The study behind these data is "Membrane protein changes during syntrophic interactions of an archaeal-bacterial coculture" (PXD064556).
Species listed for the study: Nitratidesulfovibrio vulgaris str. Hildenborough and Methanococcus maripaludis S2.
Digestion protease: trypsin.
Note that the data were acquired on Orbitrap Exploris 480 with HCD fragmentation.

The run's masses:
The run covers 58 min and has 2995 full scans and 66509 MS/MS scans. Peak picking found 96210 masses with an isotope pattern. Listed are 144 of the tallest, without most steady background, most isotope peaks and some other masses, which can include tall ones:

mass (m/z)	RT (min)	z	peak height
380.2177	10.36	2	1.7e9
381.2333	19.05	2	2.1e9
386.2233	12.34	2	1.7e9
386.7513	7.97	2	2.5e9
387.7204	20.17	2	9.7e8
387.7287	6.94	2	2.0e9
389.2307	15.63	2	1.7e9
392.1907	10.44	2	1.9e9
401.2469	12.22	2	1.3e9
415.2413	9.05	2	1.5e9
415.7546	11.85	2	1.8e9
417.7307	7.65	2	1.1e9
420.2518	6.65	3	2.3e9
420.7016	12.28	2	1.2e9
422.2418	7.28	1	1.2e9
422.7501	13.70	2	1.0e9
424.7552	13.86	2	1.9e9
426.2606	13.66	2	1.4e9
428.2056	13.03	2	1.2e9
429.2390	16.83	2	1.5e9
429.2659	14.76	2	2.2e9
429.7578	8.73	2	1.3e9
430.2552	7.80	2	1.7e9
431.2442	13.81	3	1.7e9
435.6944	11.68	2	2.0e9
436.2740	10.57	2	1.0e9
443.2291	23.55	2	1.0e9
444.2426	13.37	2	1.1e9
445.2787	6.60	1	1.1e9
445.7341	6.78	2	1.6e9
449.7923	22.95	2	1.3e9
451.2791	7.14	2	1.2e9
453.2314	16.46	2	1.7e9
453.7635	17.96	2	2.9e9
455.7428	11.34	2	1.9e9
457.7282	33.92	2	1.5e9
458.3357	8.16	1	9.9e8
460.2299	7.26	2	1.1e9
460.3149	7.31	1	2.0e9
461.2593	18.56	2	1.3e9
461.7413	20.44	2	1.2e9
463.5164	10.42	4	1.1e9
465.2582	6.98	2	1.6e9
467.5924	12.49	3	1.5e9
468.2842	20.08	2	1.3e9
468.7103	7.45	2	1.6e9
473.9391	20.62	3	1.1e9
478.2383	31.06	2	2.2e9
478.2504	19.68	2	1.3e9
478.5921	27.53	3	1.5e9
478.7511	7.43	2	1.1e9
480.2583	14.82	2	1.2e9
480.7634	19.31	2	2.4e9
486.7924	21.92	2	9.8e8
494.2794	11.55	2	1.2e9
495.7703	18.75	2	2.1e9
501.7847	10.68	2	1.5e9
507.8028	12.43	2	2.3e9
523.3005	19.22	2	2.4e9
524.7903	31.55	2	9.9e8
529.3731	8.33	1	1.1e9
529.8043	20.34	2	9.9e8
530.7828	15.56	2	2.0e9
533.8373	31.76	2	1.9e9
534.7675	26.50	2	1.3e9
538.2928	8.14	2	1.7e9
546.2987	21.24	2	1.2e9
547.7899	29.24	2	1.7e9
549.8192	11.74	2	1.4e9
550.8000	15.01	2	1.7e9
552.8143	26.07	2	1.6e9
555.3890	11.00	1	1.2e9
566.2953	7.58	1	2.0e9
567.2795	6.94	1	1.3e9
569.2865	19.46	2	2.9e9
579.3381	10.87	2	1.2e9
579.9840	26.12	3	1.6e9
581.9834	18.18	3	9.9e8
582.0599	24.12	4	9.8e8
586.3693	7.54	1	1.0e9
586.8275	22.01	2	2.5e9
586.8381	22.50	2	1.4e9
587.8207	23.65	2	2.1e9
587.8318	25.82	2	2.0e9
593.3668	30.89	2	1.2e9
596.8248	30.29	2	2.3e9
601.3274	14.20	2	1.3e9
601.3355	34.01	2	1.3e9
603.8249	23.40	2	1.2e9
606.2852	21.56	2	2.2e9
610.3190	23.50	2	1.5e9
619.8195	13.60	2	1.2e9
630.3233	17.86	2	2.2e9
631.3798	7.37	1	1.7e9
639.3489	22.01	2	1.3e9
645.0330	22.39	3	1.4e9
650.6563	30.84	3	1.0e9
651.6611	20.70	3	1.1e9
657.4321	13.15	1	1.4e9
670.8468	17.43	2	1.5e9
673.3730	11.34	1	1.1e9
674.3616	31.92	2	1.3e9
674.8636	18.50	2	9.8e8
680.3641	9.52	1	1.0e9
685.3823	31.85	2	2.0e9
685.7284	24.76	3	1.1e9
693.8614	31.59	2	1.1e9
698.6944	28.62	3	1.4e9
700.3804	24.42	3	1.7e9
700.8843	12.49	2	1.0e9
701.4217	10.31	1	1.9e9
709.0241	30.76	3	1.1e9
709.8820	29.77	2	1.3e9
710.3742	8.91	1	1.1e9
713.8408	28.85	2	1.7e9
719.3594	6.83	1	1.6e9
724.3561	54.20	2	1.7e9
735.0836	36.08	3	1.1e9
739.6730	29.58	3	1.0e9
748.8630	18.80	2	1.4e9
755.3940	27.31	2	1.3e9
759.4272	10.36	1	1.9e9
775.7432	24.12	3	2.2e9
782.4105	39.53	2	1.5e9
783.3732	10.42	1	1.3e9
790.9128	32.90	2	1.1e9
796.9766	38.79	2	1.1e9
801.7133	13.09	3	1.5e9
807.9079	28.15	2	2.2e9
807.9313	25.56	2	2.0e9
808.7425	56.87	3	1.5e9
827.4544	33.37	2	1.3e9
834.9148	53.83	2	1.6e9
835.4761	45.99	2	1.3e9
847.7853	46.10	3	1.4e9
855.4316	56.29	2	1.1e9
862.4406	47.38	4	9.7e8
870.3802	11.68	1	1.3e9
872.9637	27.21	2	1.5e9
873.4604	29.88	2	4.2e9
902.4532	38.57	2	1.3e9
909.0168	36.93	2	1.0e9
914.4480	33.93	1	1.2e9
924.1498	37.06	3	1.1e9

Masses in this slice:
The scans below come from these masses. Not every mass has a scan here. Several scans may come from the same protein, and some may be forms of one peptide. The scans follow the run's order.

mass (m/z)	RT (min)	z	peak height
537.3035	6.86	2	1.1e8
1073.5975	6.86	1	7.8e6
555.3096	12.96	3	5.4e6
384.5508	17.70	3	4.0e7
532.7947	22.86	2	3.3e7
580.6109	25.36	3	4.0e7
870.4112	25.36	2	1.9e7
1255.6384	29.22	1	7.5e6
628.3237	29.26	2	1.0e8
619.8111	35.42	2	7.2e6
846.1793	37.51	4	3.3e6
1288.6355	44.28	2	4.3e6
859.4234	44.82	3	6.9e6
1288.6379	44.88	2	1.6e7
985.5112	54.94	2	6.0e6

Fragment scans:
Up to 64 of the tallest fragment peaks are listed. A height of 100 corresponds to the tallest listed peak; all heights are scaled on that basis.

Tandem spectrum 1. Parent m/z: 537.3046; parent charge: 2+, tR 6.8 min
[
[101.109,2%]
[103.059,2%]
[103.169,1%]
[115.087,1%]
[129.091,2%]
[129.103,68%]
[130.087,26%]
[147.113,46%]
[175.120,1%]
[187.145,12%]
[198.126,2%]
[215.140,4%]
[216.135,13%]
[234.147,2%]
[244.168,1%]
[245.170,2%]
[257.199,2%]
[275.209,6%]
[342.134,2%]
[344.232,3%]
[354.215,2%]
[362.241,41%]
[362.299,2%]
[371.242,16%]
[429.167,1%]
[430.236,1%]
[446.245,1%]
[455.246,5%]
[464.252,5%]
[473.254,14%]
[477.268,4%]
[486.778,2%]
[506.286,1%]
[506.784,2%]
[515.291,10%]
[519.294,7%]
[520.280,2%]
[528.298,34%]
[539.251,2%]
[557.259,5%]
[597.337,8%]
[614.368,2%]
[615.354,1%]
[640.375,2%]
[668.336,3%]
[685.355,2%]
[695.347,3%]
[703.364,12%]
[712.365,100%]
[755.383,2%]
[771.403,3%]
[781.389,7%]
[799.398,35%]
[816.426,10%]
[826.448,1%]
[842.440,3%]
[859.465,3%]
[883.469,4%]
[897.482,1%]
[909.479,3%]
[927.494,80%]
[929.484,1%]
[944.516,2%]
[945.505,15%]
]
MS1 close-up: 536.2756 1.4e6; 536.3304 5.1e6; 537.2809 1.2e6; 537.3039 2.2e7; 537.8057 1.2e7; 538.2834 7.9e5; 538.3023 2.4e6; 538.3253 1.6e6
Top candidate: TLRPEDSKK (confident, 99%)
Fragment annotation:
- imm(K), 101.109
- y(1)-H2O, 129.103
- y(1)-NH3, 130.087
- y(1), 147.113
- a(2), 187.145
- int SK-H2O, 198.126
- b(2), 215.140
- int SK, 216.135
- y(2)-H2O, 257.199
- y(2), 275.209
- y(3)-H2O, 344.232
- b(3)-NH3, 354.215
- y(3), 362.241
- b(3), 371.242
- y(7)++, 430.236
- b(8)-H2O++, 455.246
- b(8)++, 464.252
- y(4), 477.268
- y(8)++, 486.778
- prec-H2O++, 528.298
- int PEDSK, 557.259
- b(5), 597.337
- y(6)-H2O, 685.355
- y(6), 703.364
- b(6), 712.365
- a(7), 771.403
- b(7)-H2O, 781.389
- b(7), 799.398
- y(7)-NH3, 842.440
- y(7), 859.465
- b(8)-H2O, 909.479
- b(8), 927.494

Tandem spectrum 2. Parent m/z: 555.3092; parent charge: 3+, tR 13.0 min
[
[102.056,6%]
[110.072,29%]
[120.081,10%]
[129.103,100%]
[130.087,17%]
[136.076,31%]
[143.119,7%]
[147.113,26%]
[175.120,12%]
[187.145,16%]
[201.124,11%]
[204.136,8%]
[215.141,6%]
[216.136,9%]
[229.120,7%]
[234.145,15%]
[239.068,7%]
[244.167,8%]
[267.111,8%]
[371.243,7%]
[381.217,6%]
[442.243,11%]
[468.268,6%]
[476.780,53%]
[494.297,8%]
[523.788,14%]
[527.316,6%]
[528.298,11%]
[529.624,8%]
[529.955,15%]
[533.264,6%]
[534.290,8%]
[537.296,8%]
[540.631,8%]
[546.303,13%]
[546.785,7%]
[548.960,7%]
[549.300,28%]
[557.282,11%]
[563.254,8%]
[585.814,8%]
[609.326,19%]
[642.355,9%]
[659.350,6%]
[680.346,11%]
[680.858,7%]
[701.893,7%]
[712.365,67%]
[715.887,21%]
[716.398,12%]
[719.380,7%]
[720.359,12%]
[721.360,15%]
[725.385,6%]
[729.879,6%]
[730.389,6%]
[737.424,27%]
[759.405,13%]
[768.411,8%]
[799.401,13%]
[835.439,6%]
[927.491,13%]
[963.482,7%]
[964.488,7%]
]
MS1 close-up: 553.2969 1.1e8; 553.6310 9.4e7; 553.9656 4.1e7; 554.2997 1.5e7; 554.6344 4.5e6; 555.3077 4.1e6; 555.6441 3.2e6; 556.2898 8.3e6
Compared with scan 1, the neutral mass is about 590.31 Da heavier. Shared peaks include scan 1's b(2), b(3), b(6), b(7), b(8) and y(1). Shifted by that mass, divided by the ion's charge: scan 1's b(8)++ to 759.405 (b(13)++ here), y(7)++ to 725.385 (y(12)++ here).
Top candidate: TLRPEDSKKDLFSK (confident, 99%)
Fragment annotation:
- imm(E), 102.056
- imm(F), 120.081
- y(1)-H2O, 129.103
- y(1)-NH3, 130.087
- y(1), 147.113
- a(2), 187.145
- int DL-CO, 201.124
- b(2), 215.141
- y(2)-H2O, 216.136
- int DL, 229.120
- y(2), 234.145
- b(3), 371.243
- y(3), 381.217
- y(8)-NH3++, 468.268
- y(8)++, 476.780
- y(4), 494.297
- b(9)++, 528.298
- y(9)++, 534.290
- prec-H2O+++, 549.300
- b(10)++, 585.814
- y(5), 609.326
- b(11)++, 642.355
- b(6), 712.365
- b(12)++, 715.887
- y(12)++, 725.385
- y(6), 737.424
- b(13)++, 759.405
- b(7), 799.401
- b(8), 927.491

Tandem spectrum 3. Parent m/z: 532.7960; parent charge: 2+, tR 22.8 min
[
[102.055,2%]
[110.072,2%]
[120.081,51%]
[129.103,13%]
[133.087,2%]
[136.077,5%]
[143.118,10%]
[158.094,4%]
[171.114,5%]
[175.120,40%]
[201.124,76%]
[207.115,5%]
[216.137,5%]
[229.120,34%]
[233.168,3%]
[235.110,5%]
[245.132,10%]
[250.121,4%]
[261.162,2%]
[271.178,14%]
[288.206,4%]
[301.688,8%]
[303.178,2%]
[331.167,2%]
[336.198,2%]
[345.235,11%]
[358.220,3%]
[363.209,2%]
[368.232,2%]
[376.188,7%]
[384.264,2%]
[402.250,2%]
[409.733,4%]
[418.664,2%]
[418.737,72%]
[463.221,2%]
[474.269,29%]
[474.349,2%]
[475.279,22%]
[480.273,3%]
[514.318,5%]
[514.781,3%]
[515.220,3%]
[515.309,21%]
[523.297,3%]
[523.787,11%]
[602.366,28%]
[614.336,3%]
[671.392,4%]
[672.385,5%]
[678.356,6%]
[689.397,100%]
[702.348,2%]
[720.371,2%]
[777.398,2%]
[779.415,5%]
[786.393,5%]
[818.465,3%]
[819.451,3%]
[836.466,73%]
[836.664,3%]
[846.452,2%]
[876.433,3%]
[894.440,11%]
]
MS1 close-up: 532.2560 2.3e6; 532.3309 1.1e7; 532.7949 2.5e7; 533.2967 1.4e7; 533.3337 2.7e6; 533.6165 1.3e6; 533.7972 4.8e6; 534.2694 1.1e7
Top candidate: DLFSKEGLR (confident, 99%)
Fragment annotation:
- imm(E), 102.055
- imm(F), 120.081
- int GL-CO, 143.118
- y(1)-NH3, 158.094
- int GL, 171.114
- y(1), 175.120
- a(2), 201.124
- int FS-CO, 207.115
- int SK, 216.137
- b(2), 229.120
- int LF-CO, 233.168
- int FS, 235.110
- int LF, 261.162
- y(2)-NH3, 271.178
- y(2), 288.206
- y(5)++, 301.688
- y(6)-H2O++, 336.198
- b(3), 376.188
- y(7)-H2O++, 409.733
- y(7)++, 418.737
- b(4), 463.221
- y(4), 474.269
- y(8)++, 475.279
- prec-H2O++, 523.787
- y(5), 602.366
- y(6)-H2O, 671.392
- y(6), 689.397
- b(6)-H2O, 702.348
- y(7), 836.466

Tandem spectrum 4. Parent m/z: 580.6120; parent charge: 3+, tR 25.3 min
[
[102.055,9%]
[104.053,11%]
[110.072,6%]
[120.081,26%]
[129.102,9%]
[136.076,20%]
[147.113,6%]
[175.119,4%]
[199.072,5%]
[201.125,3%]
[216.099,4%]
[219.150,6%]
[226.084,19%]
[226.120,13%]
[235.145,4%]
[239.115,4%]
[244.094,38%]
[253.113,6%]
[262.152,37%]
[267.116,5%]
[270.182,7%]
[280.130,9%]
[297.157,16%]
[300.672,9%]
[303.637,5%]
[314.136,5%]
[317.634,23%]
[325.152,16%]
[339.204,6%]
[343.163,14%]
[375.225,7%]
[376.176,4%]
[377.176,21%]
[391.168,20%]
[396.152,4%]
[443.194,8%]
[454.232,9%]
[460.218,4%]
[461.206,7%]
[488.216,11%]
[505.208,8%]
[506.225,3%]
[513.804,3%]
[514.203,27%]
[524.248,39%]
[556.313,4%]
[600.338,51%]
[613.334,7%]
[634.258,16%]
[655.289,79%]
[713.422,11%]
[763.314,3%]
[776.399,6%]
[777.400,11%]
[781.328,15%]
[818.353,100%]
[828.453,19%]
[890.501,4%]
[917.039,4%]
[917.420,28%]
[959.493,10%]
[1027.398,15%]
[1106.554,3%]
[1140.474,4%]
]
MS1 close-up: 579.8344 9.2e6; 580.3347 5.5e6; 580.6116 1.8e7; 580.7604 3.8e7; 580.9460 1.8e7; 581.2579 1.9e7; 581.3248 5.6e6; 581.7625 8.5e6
Top candidate: HTHEEFMDLPQIDK (confident, 99%)
Fragment annotation:
- imm(E), 102.055
- imm(M), 104.053
- imm(H), 110.072
- imm(F), 120.081
- y(1)-H2O, 129.102
- y(1), 147.113
- b(2), 239.115
- b(4)++, 253.113
- y(5)++, 300.672
- b(5)++, 317.634
- int LPQ, 339.204
- y(3), 375.225
- b(3), 376.176
- b(6)++, 391.168
- int HEE, 396.152
- int DLPQ, 454.232
- b(8)++, 514.203
- y(5), 600.338
- b(5), 634.258
- y(6), 713.422
- b(6)-H2O, 763.314
- b(6), 781.328
- y(7), 828.453
- y(8), 959.493
- b(8), 1027.398
- y(9), 1106.554
- b(9), 1140.474
Another precursor seems to contribute: ENVYMFDSR, charge 2, m/z 580.76; its peaks: y(1) 175.119, b(2) 244.094, y(2) 262.152, b(3) 343.163, b(4) 506.225, y(4) 524.248, y(5) 655.289, y(6) 818.353, y(7) 917.420

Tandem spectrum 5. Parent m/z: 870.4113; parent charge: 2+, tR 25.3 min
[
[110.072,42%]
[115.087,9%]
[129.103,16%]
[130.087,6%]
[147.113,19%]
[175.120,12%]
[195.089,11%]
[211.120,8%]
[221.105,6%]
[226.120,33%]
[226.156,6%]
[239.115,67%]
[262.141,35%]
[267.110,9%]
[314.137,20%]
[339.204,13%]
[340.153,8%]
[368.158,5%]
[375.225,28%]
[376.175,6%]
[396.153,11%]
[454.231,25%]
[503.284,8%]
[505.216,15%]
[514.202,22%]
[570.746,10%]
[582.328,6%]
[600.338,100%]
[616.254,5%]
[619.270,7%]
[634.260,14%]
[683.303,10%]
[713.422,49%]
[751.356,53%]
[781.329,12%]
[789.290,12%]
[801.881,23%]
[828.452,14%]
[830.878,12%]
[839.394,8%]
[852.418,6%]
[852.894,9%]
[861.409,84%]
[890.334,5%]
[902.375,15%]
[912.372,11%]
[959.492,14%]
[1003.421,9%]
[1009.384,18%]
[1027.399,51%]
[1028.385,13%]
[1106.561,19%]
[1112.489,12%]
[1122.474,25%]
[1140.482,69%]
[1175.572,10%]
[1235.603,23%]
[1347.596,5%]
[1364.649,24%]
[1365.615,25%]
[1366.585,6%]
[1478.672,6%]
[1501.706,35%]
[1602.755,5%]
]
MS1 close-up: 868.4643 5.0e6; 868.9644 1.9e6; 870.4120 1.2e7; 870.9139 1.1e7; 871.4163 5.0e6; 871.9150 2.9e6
Same neutral mass as scan 4, at another charge and at about the same time. Recurring here: that scan's b(9), y(1), y(3), y(5), y(6), y(7), y(8) and y(9).
Top candidate: HTHEEFMDLPQIDK (confident, 99%)
Fragment annotation:
- imm(H), 110.072
- y(1)-H2O, 129.103
- y(1)-NH3, 130.087
- y(1), 147.113
- a(2), 211.120
- b(2)-H2O, 221.105
- int PQ, 226.120
- b(2), 239.115
- y(2), 262.141
- int HE, 267.110
- int LPQ, 339.204
- int THE, 368.158
- y(3), 375.225
- b(3), 376.175
- int HEE, 396.153
- int DLPQ, 454.231
- y(4), 503.284
- b(4), 505.216
- b(8)++, 514.202
- b(9)++, 570.746
- y(5)-H2O, 582.328
- y(5), 600.338
- b(5)-H2O, 616.254
- b(10)++, 619.270
- b(5), 634.260
- b(11)++, 683.303
- y(6), 713.422
- y(12)++, 751.356
- b(6), 781.329
- y(13)++, 801.881
- y(7), 828.452
- prec-H2O++, 861.409
- b(7), 912.372
- y(8), 959.492
- b(8)-H2O, 1009.384
- b(8), 1027.399
- y(9), 1106.561
- a(9), 1112.489
- b(9)-H2O, 1122.474
- b(9), 1140.482
- y(10), 1235.603
- b(11)-H2O, 1347.596
- y(11), 1364.649
- b(12), 1478.672
- y(12), 1501.706
- y(13), 1602.755

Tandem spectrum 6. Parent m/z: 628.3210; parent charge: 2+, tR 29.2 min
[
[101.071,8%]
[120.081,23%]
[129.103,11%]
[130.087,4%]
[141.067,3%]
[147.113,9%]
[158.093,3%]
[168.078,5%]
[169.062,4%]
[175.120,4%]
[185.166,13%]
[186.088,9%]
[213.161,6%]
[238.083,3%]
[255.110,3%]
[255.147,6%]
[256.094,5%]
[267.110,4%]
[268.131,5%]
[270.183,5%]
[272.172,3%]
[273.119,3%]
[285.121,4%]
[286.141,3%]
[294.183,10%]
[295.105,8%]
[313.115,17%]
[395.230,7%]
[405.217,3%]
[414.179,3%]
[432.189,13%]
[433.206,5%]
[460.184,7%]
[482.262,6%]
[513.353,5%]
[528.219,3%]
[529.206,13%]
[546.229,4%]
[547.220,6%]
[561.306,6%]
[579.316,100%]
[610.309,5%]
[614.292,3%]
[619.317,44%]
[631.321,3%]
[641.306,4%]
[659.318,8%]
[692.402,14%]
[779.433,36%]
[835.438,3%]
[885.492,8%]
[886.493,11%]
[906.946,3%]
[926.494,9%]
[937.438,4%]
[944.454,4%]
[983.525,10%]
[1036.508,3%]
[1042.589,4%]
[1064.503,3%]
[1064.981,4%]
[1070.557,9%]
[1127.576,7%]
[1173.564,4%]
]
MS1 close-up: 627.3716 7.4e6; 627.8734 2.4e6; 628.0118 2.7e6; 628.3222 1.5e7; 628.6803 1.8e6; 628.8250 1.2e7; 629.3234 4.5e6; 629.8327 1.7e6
Top candidate: QGSGFSIPSTFK (confident, 99%)
Fragment annotation:
- a(1), 101.071
- imm(F), 120.081
- y(1)-H2O, 129.103
- y(1)-NH3, 130.087
- y(1), 147.113
- a(2), 158.093
- b(2)-H2O, 168.078
- b(2)-NH3, 169.062
- b(2), 186.088
- b(3)-H2O, 255.110
- b(3)-NH3, 256.094
- int PST-H2O, 268.131
- b(3), 273.119
- int PST, 286.141
- y(2), 294.183
- b(4)-NH3, 313.115
- y(3), 395.230
- int GFSI, 405.217
- b(5)-NH3, 460.184
- y(4), 482.262
- b(6)-H2O, 546.229
- b(6)-NH3, 547.220
- y(5)-H2O, 561.306
- y(5), 579.316
- prec-H2O++, 619.317
- b(7)-H2O, 659.318
- y(6), 692.402
- y(7), 779.433
- y(8), 926.494
- b(10)-H2O, 944.454
- y(9), 983.525
- y(10), 1070.557
- y(11), 1127.576

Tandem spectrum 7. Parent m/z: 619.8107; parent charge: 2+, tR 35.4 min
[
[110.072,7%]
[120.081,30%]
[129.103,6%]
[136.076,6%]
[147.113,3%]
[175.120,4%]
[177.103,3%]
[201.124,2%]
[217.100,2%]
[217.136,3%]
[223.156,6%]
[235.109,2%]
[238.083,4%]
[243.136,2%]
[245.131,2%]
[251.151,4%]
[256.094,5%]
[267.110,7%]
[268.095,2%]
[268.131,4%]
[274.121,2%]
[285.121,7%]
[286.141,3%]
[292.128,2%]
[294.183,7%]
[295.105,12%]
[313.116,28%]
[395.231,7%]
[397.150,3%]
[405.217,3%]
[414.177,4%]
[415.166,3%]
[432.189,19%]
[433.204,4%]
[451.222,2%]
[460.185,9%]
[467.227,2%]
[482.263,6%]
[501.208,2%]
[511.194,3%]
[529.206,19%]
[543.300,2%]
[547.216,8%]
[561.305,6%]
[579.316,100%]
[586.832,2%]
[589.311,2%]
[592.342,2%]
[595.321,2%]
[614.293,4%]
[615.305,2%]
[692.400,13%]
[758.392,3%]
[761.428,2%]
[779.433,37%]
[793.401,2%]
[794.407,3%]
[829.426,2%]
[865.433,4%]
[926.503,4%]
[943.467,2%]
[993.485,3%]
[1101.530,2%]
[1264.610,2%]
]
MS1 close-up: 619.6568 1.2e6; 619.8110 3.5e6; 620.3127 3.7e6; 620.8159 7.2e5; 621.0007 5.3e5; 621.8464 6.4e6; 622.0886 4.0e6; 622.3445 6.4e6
Relative to scan 6, this peptide measures about 17.02 Da lighter. Recurring here: that scan's y(1), y(2), y(3), y(4), y(5), y(6), y(7) and y(8). Shifted by that mass: that scan's b(3) to 256.094.
Top candidate: (pyro)-QGSGFSIPSTFK (confident, 99%)
Fragment annotation:
- imm(F), 120.081
- y(1)-H2O, 129.103
- y(1), 147.113
- int SI, 201.124
- int FS-H2O, 217.100
- int FS, 235.109
- b(3)-H2O, 238.083
- b(3), 256.094
- int PST-H2O, 268.131
- int SGF-H2O, 274.121
- a(4), 285.121
- int PST, 286.141
- int SGF, 292.128
- y(2), 294.183
- b(4)-H2O, 295.105
- b(4), 313.116
- y(3), 395.231
- int GFSI, 405.217
- a(5), 432.189
- b(5), 460.185
- y(4), 482.263
- b(6)-H2O, 529.206
- b(6), 547.216
- y(5)-H2O, 561.305
- y(5), 579.316
- y(6), 692.400
- y(7)-H2O, 761.428
- y(7), 779.433
- y(8), 926.503

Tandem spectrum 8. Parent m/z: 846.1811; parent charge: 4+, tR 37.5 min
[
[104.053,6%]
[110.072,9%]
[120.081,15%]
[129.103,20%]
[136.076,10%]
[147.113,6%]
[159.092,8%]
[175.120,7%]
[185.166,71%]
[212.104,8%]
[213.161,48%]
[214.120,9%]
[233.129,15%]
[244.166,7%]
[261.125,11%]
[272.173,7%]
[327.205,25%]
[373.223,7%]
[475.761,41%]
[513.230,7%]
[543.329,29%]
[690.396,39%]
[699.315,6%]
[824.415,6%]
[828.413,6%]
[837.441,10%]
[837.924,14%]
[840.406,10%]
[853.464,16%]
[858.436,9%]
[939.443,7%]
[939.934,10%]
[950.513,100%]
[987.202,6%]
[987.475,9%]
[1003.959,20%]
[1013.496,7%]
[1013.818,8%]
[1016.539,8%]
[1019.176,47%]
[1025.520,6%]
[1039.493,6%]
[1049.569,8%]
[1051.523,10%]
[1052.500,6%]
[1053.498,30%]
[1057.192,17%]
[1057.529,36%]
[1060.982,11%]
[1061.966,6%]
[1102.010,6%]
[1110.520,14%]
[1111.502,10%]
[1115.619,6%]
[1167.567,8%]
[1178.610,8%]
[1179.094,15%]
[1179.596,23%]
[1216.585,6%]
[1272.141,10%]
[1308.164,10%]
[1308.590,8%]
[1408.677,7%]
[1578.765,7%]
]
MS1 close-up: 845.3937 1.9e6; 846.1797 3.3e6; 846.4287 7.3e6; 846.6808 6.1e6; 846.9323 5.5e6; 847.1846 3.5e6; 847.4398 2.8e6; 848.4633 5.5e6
Top candidate: IVNPGGTEAWGWGKNVHGLDDEVPYFGITPR (confident, 99%)
Fragment annotation:
- imm(H), 110.072
- imm(F), 120.081
- imm(Y), 136.076
- imm(W), 159.092
- y(1), 175.120
- a(2), 185.166
- int NP, 212.104
- b(2), 213.161
- int VN, 214.120
- int PY-CO, 233.129
- int PY, 261.125
- y(2), 272.173
- b(3), 327.205
- y(3), 373.223
- y(8)++, 475.761
- int PGGTEA, 513.230
- y(5), 543.329
- y(6), 690.396
- y(7), 853.464
- y(15)++, 858.436
- y(8), 950.513
- y(28)+++, 1019.176
- b(10), 1025.520
- y(9), 1049.569
- y(29)+++, 1057.192
- y(19)++, 1057.529
- y(10), 1178.610
- y(21)++, 1179.094
- y(21)++ isotope, 1179.596
- b(23)++, 1216.585
- y(22)++, 1272.141
- b(13)-NH3, 1308.590
- y(12), 1408.677
- y(14), 1578.765

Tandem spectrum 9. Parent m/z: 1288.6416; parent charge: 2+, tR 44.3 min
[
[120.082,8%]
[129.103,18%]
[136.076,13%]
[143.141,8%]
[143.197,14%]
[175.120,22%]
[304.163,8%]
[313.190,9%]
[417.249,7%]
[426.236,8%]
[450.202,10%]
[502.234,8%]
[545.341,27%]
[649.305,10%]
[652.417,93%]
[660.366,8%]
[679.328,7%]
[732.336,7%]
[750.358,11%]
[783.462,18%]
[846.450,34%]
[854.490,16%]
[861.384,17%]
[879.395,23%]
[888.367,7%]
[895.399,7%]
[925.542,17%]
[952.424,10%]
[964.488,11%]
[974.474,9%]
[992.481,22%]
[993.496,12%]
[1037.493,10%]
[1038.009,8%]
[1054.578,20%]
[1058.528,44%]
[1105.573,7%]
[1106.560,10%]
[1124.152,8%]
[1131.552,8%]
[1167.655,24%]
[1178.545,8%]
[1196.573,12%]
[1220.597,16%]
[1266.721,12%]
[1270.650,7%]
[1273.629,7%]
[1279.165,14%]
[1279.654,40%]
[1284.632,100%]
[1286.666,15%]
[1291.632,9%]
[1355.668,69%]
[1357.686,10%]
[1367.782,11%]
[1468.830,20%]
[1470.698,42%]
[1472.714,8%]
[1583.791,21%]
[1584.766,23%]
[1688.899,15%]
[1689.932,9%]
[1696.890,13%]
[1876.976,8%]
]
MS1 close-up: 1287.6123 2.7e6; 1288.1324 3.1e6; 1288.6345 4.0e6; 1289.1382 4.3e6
Top candidate: TGYQYSGMGYTTVIEAAMPPLVAR (confident, 99%)
Fragment annotation:
- imm(Y), 136.076
- y(1), 175.120
- b(4), 450.202
- y(6), 652.417
- y(7), 783.462
- y(8), 854.490
- b(8), 888.367
- y(9), 925.542
- y(10), 1054.578
- y(11), 1167.655
- y(12), 1266.721
- prec-H2O++, 1279.654
- y(13), 1367.782
- y(14), 1468.830
- y(16), 1688.899
- y(18), 1876.976
Another precursor seems to contribute: LAEGMFTELLDAPEPDWDKIER, charge 2, m/z 1288.12; its peaks: y(2) 304.163, y(3) 417.249, b(5) 502.234, y(4) 545.341, b(6) 649.305, b(7) 750.358, y(6) 846.450, b(8) 879.395, b(9) 992.481, y(8) 1058.528, b(10) 1105.573, b(11) 1220.597, y(10) 1284.632, b(12) 1291.632, y(11) 1355.668, y(12) 1470.698

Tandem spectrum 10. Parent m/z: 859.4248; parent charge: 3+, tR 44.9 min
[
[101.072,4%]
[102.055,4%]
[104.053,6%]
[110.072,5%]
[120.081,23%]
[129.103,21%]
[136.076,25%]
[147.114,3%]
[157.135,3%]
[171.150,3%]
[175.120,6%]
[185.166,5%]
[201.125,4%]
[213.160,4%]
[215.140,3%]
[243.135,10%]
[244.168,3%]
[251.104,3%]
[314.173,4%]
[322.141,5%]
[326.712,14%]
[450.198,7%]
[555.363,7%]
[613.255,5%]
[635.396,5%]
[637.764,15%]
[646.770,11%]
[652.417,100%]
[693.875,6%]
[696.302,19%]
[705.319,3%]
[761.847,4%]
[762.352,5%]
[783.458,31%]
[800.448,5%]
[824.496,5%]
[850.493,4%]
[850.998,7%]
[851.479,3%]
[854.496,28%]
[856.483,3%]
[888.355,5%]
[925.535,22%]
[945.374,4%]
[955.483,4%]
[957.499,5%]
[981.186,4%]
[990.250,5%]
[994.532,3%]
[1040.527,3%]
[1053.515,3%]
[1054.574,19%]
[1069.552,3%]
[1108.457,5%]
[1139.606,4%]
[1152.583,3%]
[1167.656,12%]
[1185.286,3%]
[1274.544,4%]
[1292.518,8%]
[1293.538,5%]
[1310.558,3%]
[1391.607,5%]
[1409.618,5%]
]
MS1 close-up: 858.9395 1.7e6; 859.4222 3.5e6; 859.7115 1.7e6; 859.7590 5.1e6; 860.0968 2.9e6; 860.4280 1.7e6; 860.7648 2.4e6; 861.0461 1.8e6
The same neutral mass as scan 9, in a different charge state. The peaks in common include that scan's b(8), y(1), y(6), y(7), y(8), y(9), y(10) and y(11).
Top candidate: TGYQYSGMGYTTVIEAAMPPLVAR (confident, 99%)
Fragment annotation:
- imm(Q), 101.072
- imm(E), 102.055
- imm(M), 104.053
- imm(Y), 136.076
- y(1), 175.120
- int VI-CO, 185.166
- int TV, 201.125
- int VI, 213.160
- int IE-CO, 215.140
- int IE, 243.135
- int YS, 251.104
- int IEA, 314.173
- b(3), 322.141
- y(6)++, 326.712
- b(4), 450.198
- y(5), 555.363
- b(5), 613.255
- y(6)-NH3, 635.396
- y(6), 652.417
- y(7), 783.458
- y(8), 854.496
- b(8), 888.355
- y(9), 925.535
- b(9), 945.374
- y(10), 1054.574
- b(10), 1108.457
- y(11), 1167.656
- b(12)-H2O, 1292.518
- b(12), 1310.558
- b(13)-H2O, 1391.607
- b(13), 1409.618

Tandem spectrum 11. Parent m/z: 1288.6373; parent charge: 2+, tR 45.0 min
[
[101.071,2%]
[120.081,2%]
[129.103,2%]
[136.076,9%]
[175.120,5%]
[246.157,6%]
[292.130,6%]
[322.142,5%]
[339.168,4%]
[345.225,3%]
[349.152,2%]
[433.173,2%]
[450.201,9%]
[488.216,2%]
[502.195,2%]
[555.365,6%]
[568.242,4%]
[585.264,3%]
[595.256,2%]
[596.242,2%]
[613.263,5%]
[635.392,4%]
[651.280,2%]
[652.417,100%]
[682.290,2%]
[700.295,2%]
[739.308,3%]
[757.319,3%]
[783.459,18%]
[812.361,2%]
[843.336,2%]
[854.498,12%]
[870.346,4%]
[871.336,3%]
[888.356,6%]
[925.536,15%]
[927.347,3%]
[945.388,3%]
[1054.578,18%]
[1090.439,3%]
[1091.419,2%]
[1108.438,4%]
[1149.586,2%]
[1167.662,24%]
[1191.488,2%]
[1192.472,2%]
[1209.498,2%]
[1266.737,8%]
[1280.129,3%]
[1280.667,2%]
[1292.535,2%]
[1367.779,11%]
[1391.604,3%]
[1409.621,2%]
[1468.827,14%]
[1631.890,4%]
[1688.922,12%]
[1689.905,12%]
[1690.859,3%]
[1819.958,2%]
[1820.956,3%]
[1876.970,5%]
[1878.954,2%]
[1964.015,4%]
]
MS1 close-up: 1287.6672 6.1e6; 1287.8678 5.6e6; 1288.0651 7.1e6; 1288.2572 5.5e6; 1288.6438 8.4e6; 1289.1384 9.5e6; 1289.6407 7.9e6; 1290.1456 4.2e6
The same neutral mass as scan 10, in a different charge state and at about the same time. The peaks in common include that scan's y(1), y(5), y(6), y(7), y(8), y(9), y(10) and y(11).
Top candidate: TGYQYSGMGYTTVIEAAMPPLVAR (confident, 99%)
Fragment annotation:
- imm(Q), 101.071
- imm(Y), 136.076
- y(1), 175.120
- y(2), 246.157
- int YQ, 292.130
- b(3), 322.142
- y(3), 345.225
- int GYQ, 349.152
- b(4)-NH3, 433.173
- b(4), 450.201
- y(5), 555.365
- b(5)-H2O, 595.256
- b(5)-NH3, 596.242
- b(5), 613.263
- y(6)-NH3, 635.392
- y(6), 652.417
- b(6)-H2O, 682.290
- b(6), 700.295
- b(7)-H2O, 739.308
- b(7), 757.319
- y(7), 783.459
- y(8), 854.498
- b(8)-H2O, 870.346
- b(8)-NH3, 871.336
- b(8), 888.356
- y(9), 925.536
- b(9), 945.388
- y(10), 1054.578
- b(10)-H2O, 1090.439
- b(10)-NH3, 1091.419
- b(10), 1108.438
- y(11), 1167.662
- b(11)-H2O, 1191.488
- b(11)-NH3, 1192.472
- b(11), 1209.498
- y(12), 1266.737
- prec-NH3++, 1280.129
- b(12)-H2O, 1292.535
- y(13), 1367.779
- b(13)-H2O, 1391.604
- b(13), 1409.621
- y(14), 1468.827
- y(15), 1631.890
- y(16), 1688.922
- y(17), 1819.958
- y(17) isotope, 1820.956
- y(18), 1876.970
- y(19), 1964.015

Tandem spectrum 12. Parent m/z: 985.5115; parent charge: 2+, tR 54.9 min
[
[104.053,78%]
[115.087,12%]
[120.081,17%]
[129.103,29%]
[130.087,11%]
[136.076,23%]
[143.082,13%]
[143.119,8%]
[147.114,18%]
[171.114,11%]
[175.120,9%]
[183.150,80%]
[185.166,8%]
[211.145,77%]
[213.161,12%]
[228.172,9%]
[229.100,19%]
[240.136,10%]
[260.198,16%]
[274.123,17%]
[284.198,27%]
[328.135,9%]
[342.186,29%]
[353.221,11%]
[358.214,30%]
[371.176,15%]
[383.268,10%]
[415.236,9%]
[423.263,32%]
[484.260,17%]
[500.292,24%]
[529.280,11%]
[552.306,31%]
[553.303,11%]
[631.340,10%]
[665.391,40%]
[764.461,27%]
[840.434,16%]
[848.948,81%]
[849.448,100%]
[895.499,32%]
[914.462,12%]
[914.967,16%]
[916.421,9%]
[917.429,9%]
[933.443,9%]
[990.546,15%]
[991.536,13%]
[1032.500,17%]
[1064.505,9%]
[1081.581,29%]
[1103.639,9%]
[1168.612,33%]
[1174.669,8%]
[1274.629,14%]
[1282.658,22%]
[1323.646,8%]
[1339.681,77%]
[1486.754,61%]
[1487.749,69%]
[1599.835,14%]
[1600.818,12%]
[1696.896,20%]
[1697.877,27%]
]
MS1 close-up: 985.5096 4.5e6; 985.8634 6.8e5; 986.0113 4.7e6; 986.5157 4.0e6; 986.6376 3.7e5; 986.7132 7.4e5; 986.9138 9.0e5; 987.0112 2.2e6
Top candidate: AAMPLFGNSWMVLEYLK (confident, 99%)
Fragment annotation:
- imm(M), 104.053
- a(2), 115.087
- imm(F), 120.081
- y(1)-H2O, 129.103
- y(1)-NH3, 130.087
- imm(Y), 136.076
- b(2), 143.082
- y(1), 147.114
- int PL-CO, 183.150
- int VL-CO, 185.166
- int PL, 211.145
- int VL, 213.161
- int MP, 229.100
- y(2), 260.198
- b(3), 274.123
- int MPL, 342.186
- int PLF, 358.214
- b(4), 371.176
- int PLFG, 415.236
- y(3), 423.263
- b(5), 484.260
- int PLFGN, 529.280
- y(4), 552.306
- y(5), 665.391
- y(6), 764.461
- y(14)-NH3++, 840.434
- y(14)++, 848.948
- y(14)++ isotope, 849.448
- y(7), 895.499
- y(15)++, 914.462
- y(15)++ isotope, 914.967
- y(8), 1081.581
- y(9), 1168.612
- y(10), 1282.658
- y(11), 1339.681
- y(12), 1486.754
- y(12) isotope, 1487.749
- y(13), 1599.835
- y(14), 1696.896

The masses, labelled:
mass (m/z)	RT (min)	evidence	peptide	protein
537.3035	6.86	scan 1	TLRPEDSKK	fwdA
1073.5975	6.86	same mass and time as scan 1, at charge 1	TLRPEDSKK	fwdA
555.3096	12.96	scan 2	TLRPEDSKKDLFSK	fwdA
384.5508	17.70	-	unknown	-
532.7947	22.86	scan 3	DLFSKEGLR	fwdA
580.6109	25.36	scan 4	HTHEEFMDLPQIDK	fwdA
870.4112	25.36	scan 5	HTHEEFMDLPQIDK	fwdA
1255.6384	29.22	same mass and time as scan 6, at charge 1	QGSGFSIPSTFK	fwdA
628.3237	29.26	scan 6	QGSGFSIPSTFK	fwdA
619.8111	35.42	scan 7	(pyro)-QGSGFSIPSTFK	fwdA
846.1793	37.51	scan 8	IVNPGGTEAWGWGKNVHGLDDEVPYFGITPR	fwdA
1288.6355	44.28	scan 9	TGYQYSGMGYTTVIEAAMPPLVAR	fwdA
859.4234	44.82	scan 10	TGYQYSGMGYTTVIEAAMPPLVAR	fwdA
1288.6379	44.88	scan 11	TGYQYSGMGYTTVIEAAMPPLVAR	fwdA
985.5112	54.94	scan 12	AAMPLFGNSWMVLEYLK	fwdA

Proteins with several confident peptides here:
- Scans 1, 2, 3, 4, 5, 6, 7, 8, 9, 10, 11 and 12: 8 peptides of Tungsten containing formylmethanofuran dehydrogenase, subunit A (fwdA, Q6LXU8, Methanococcus maripaludis). These scans cover residues 70-154 and 179-209 of its 567 residues.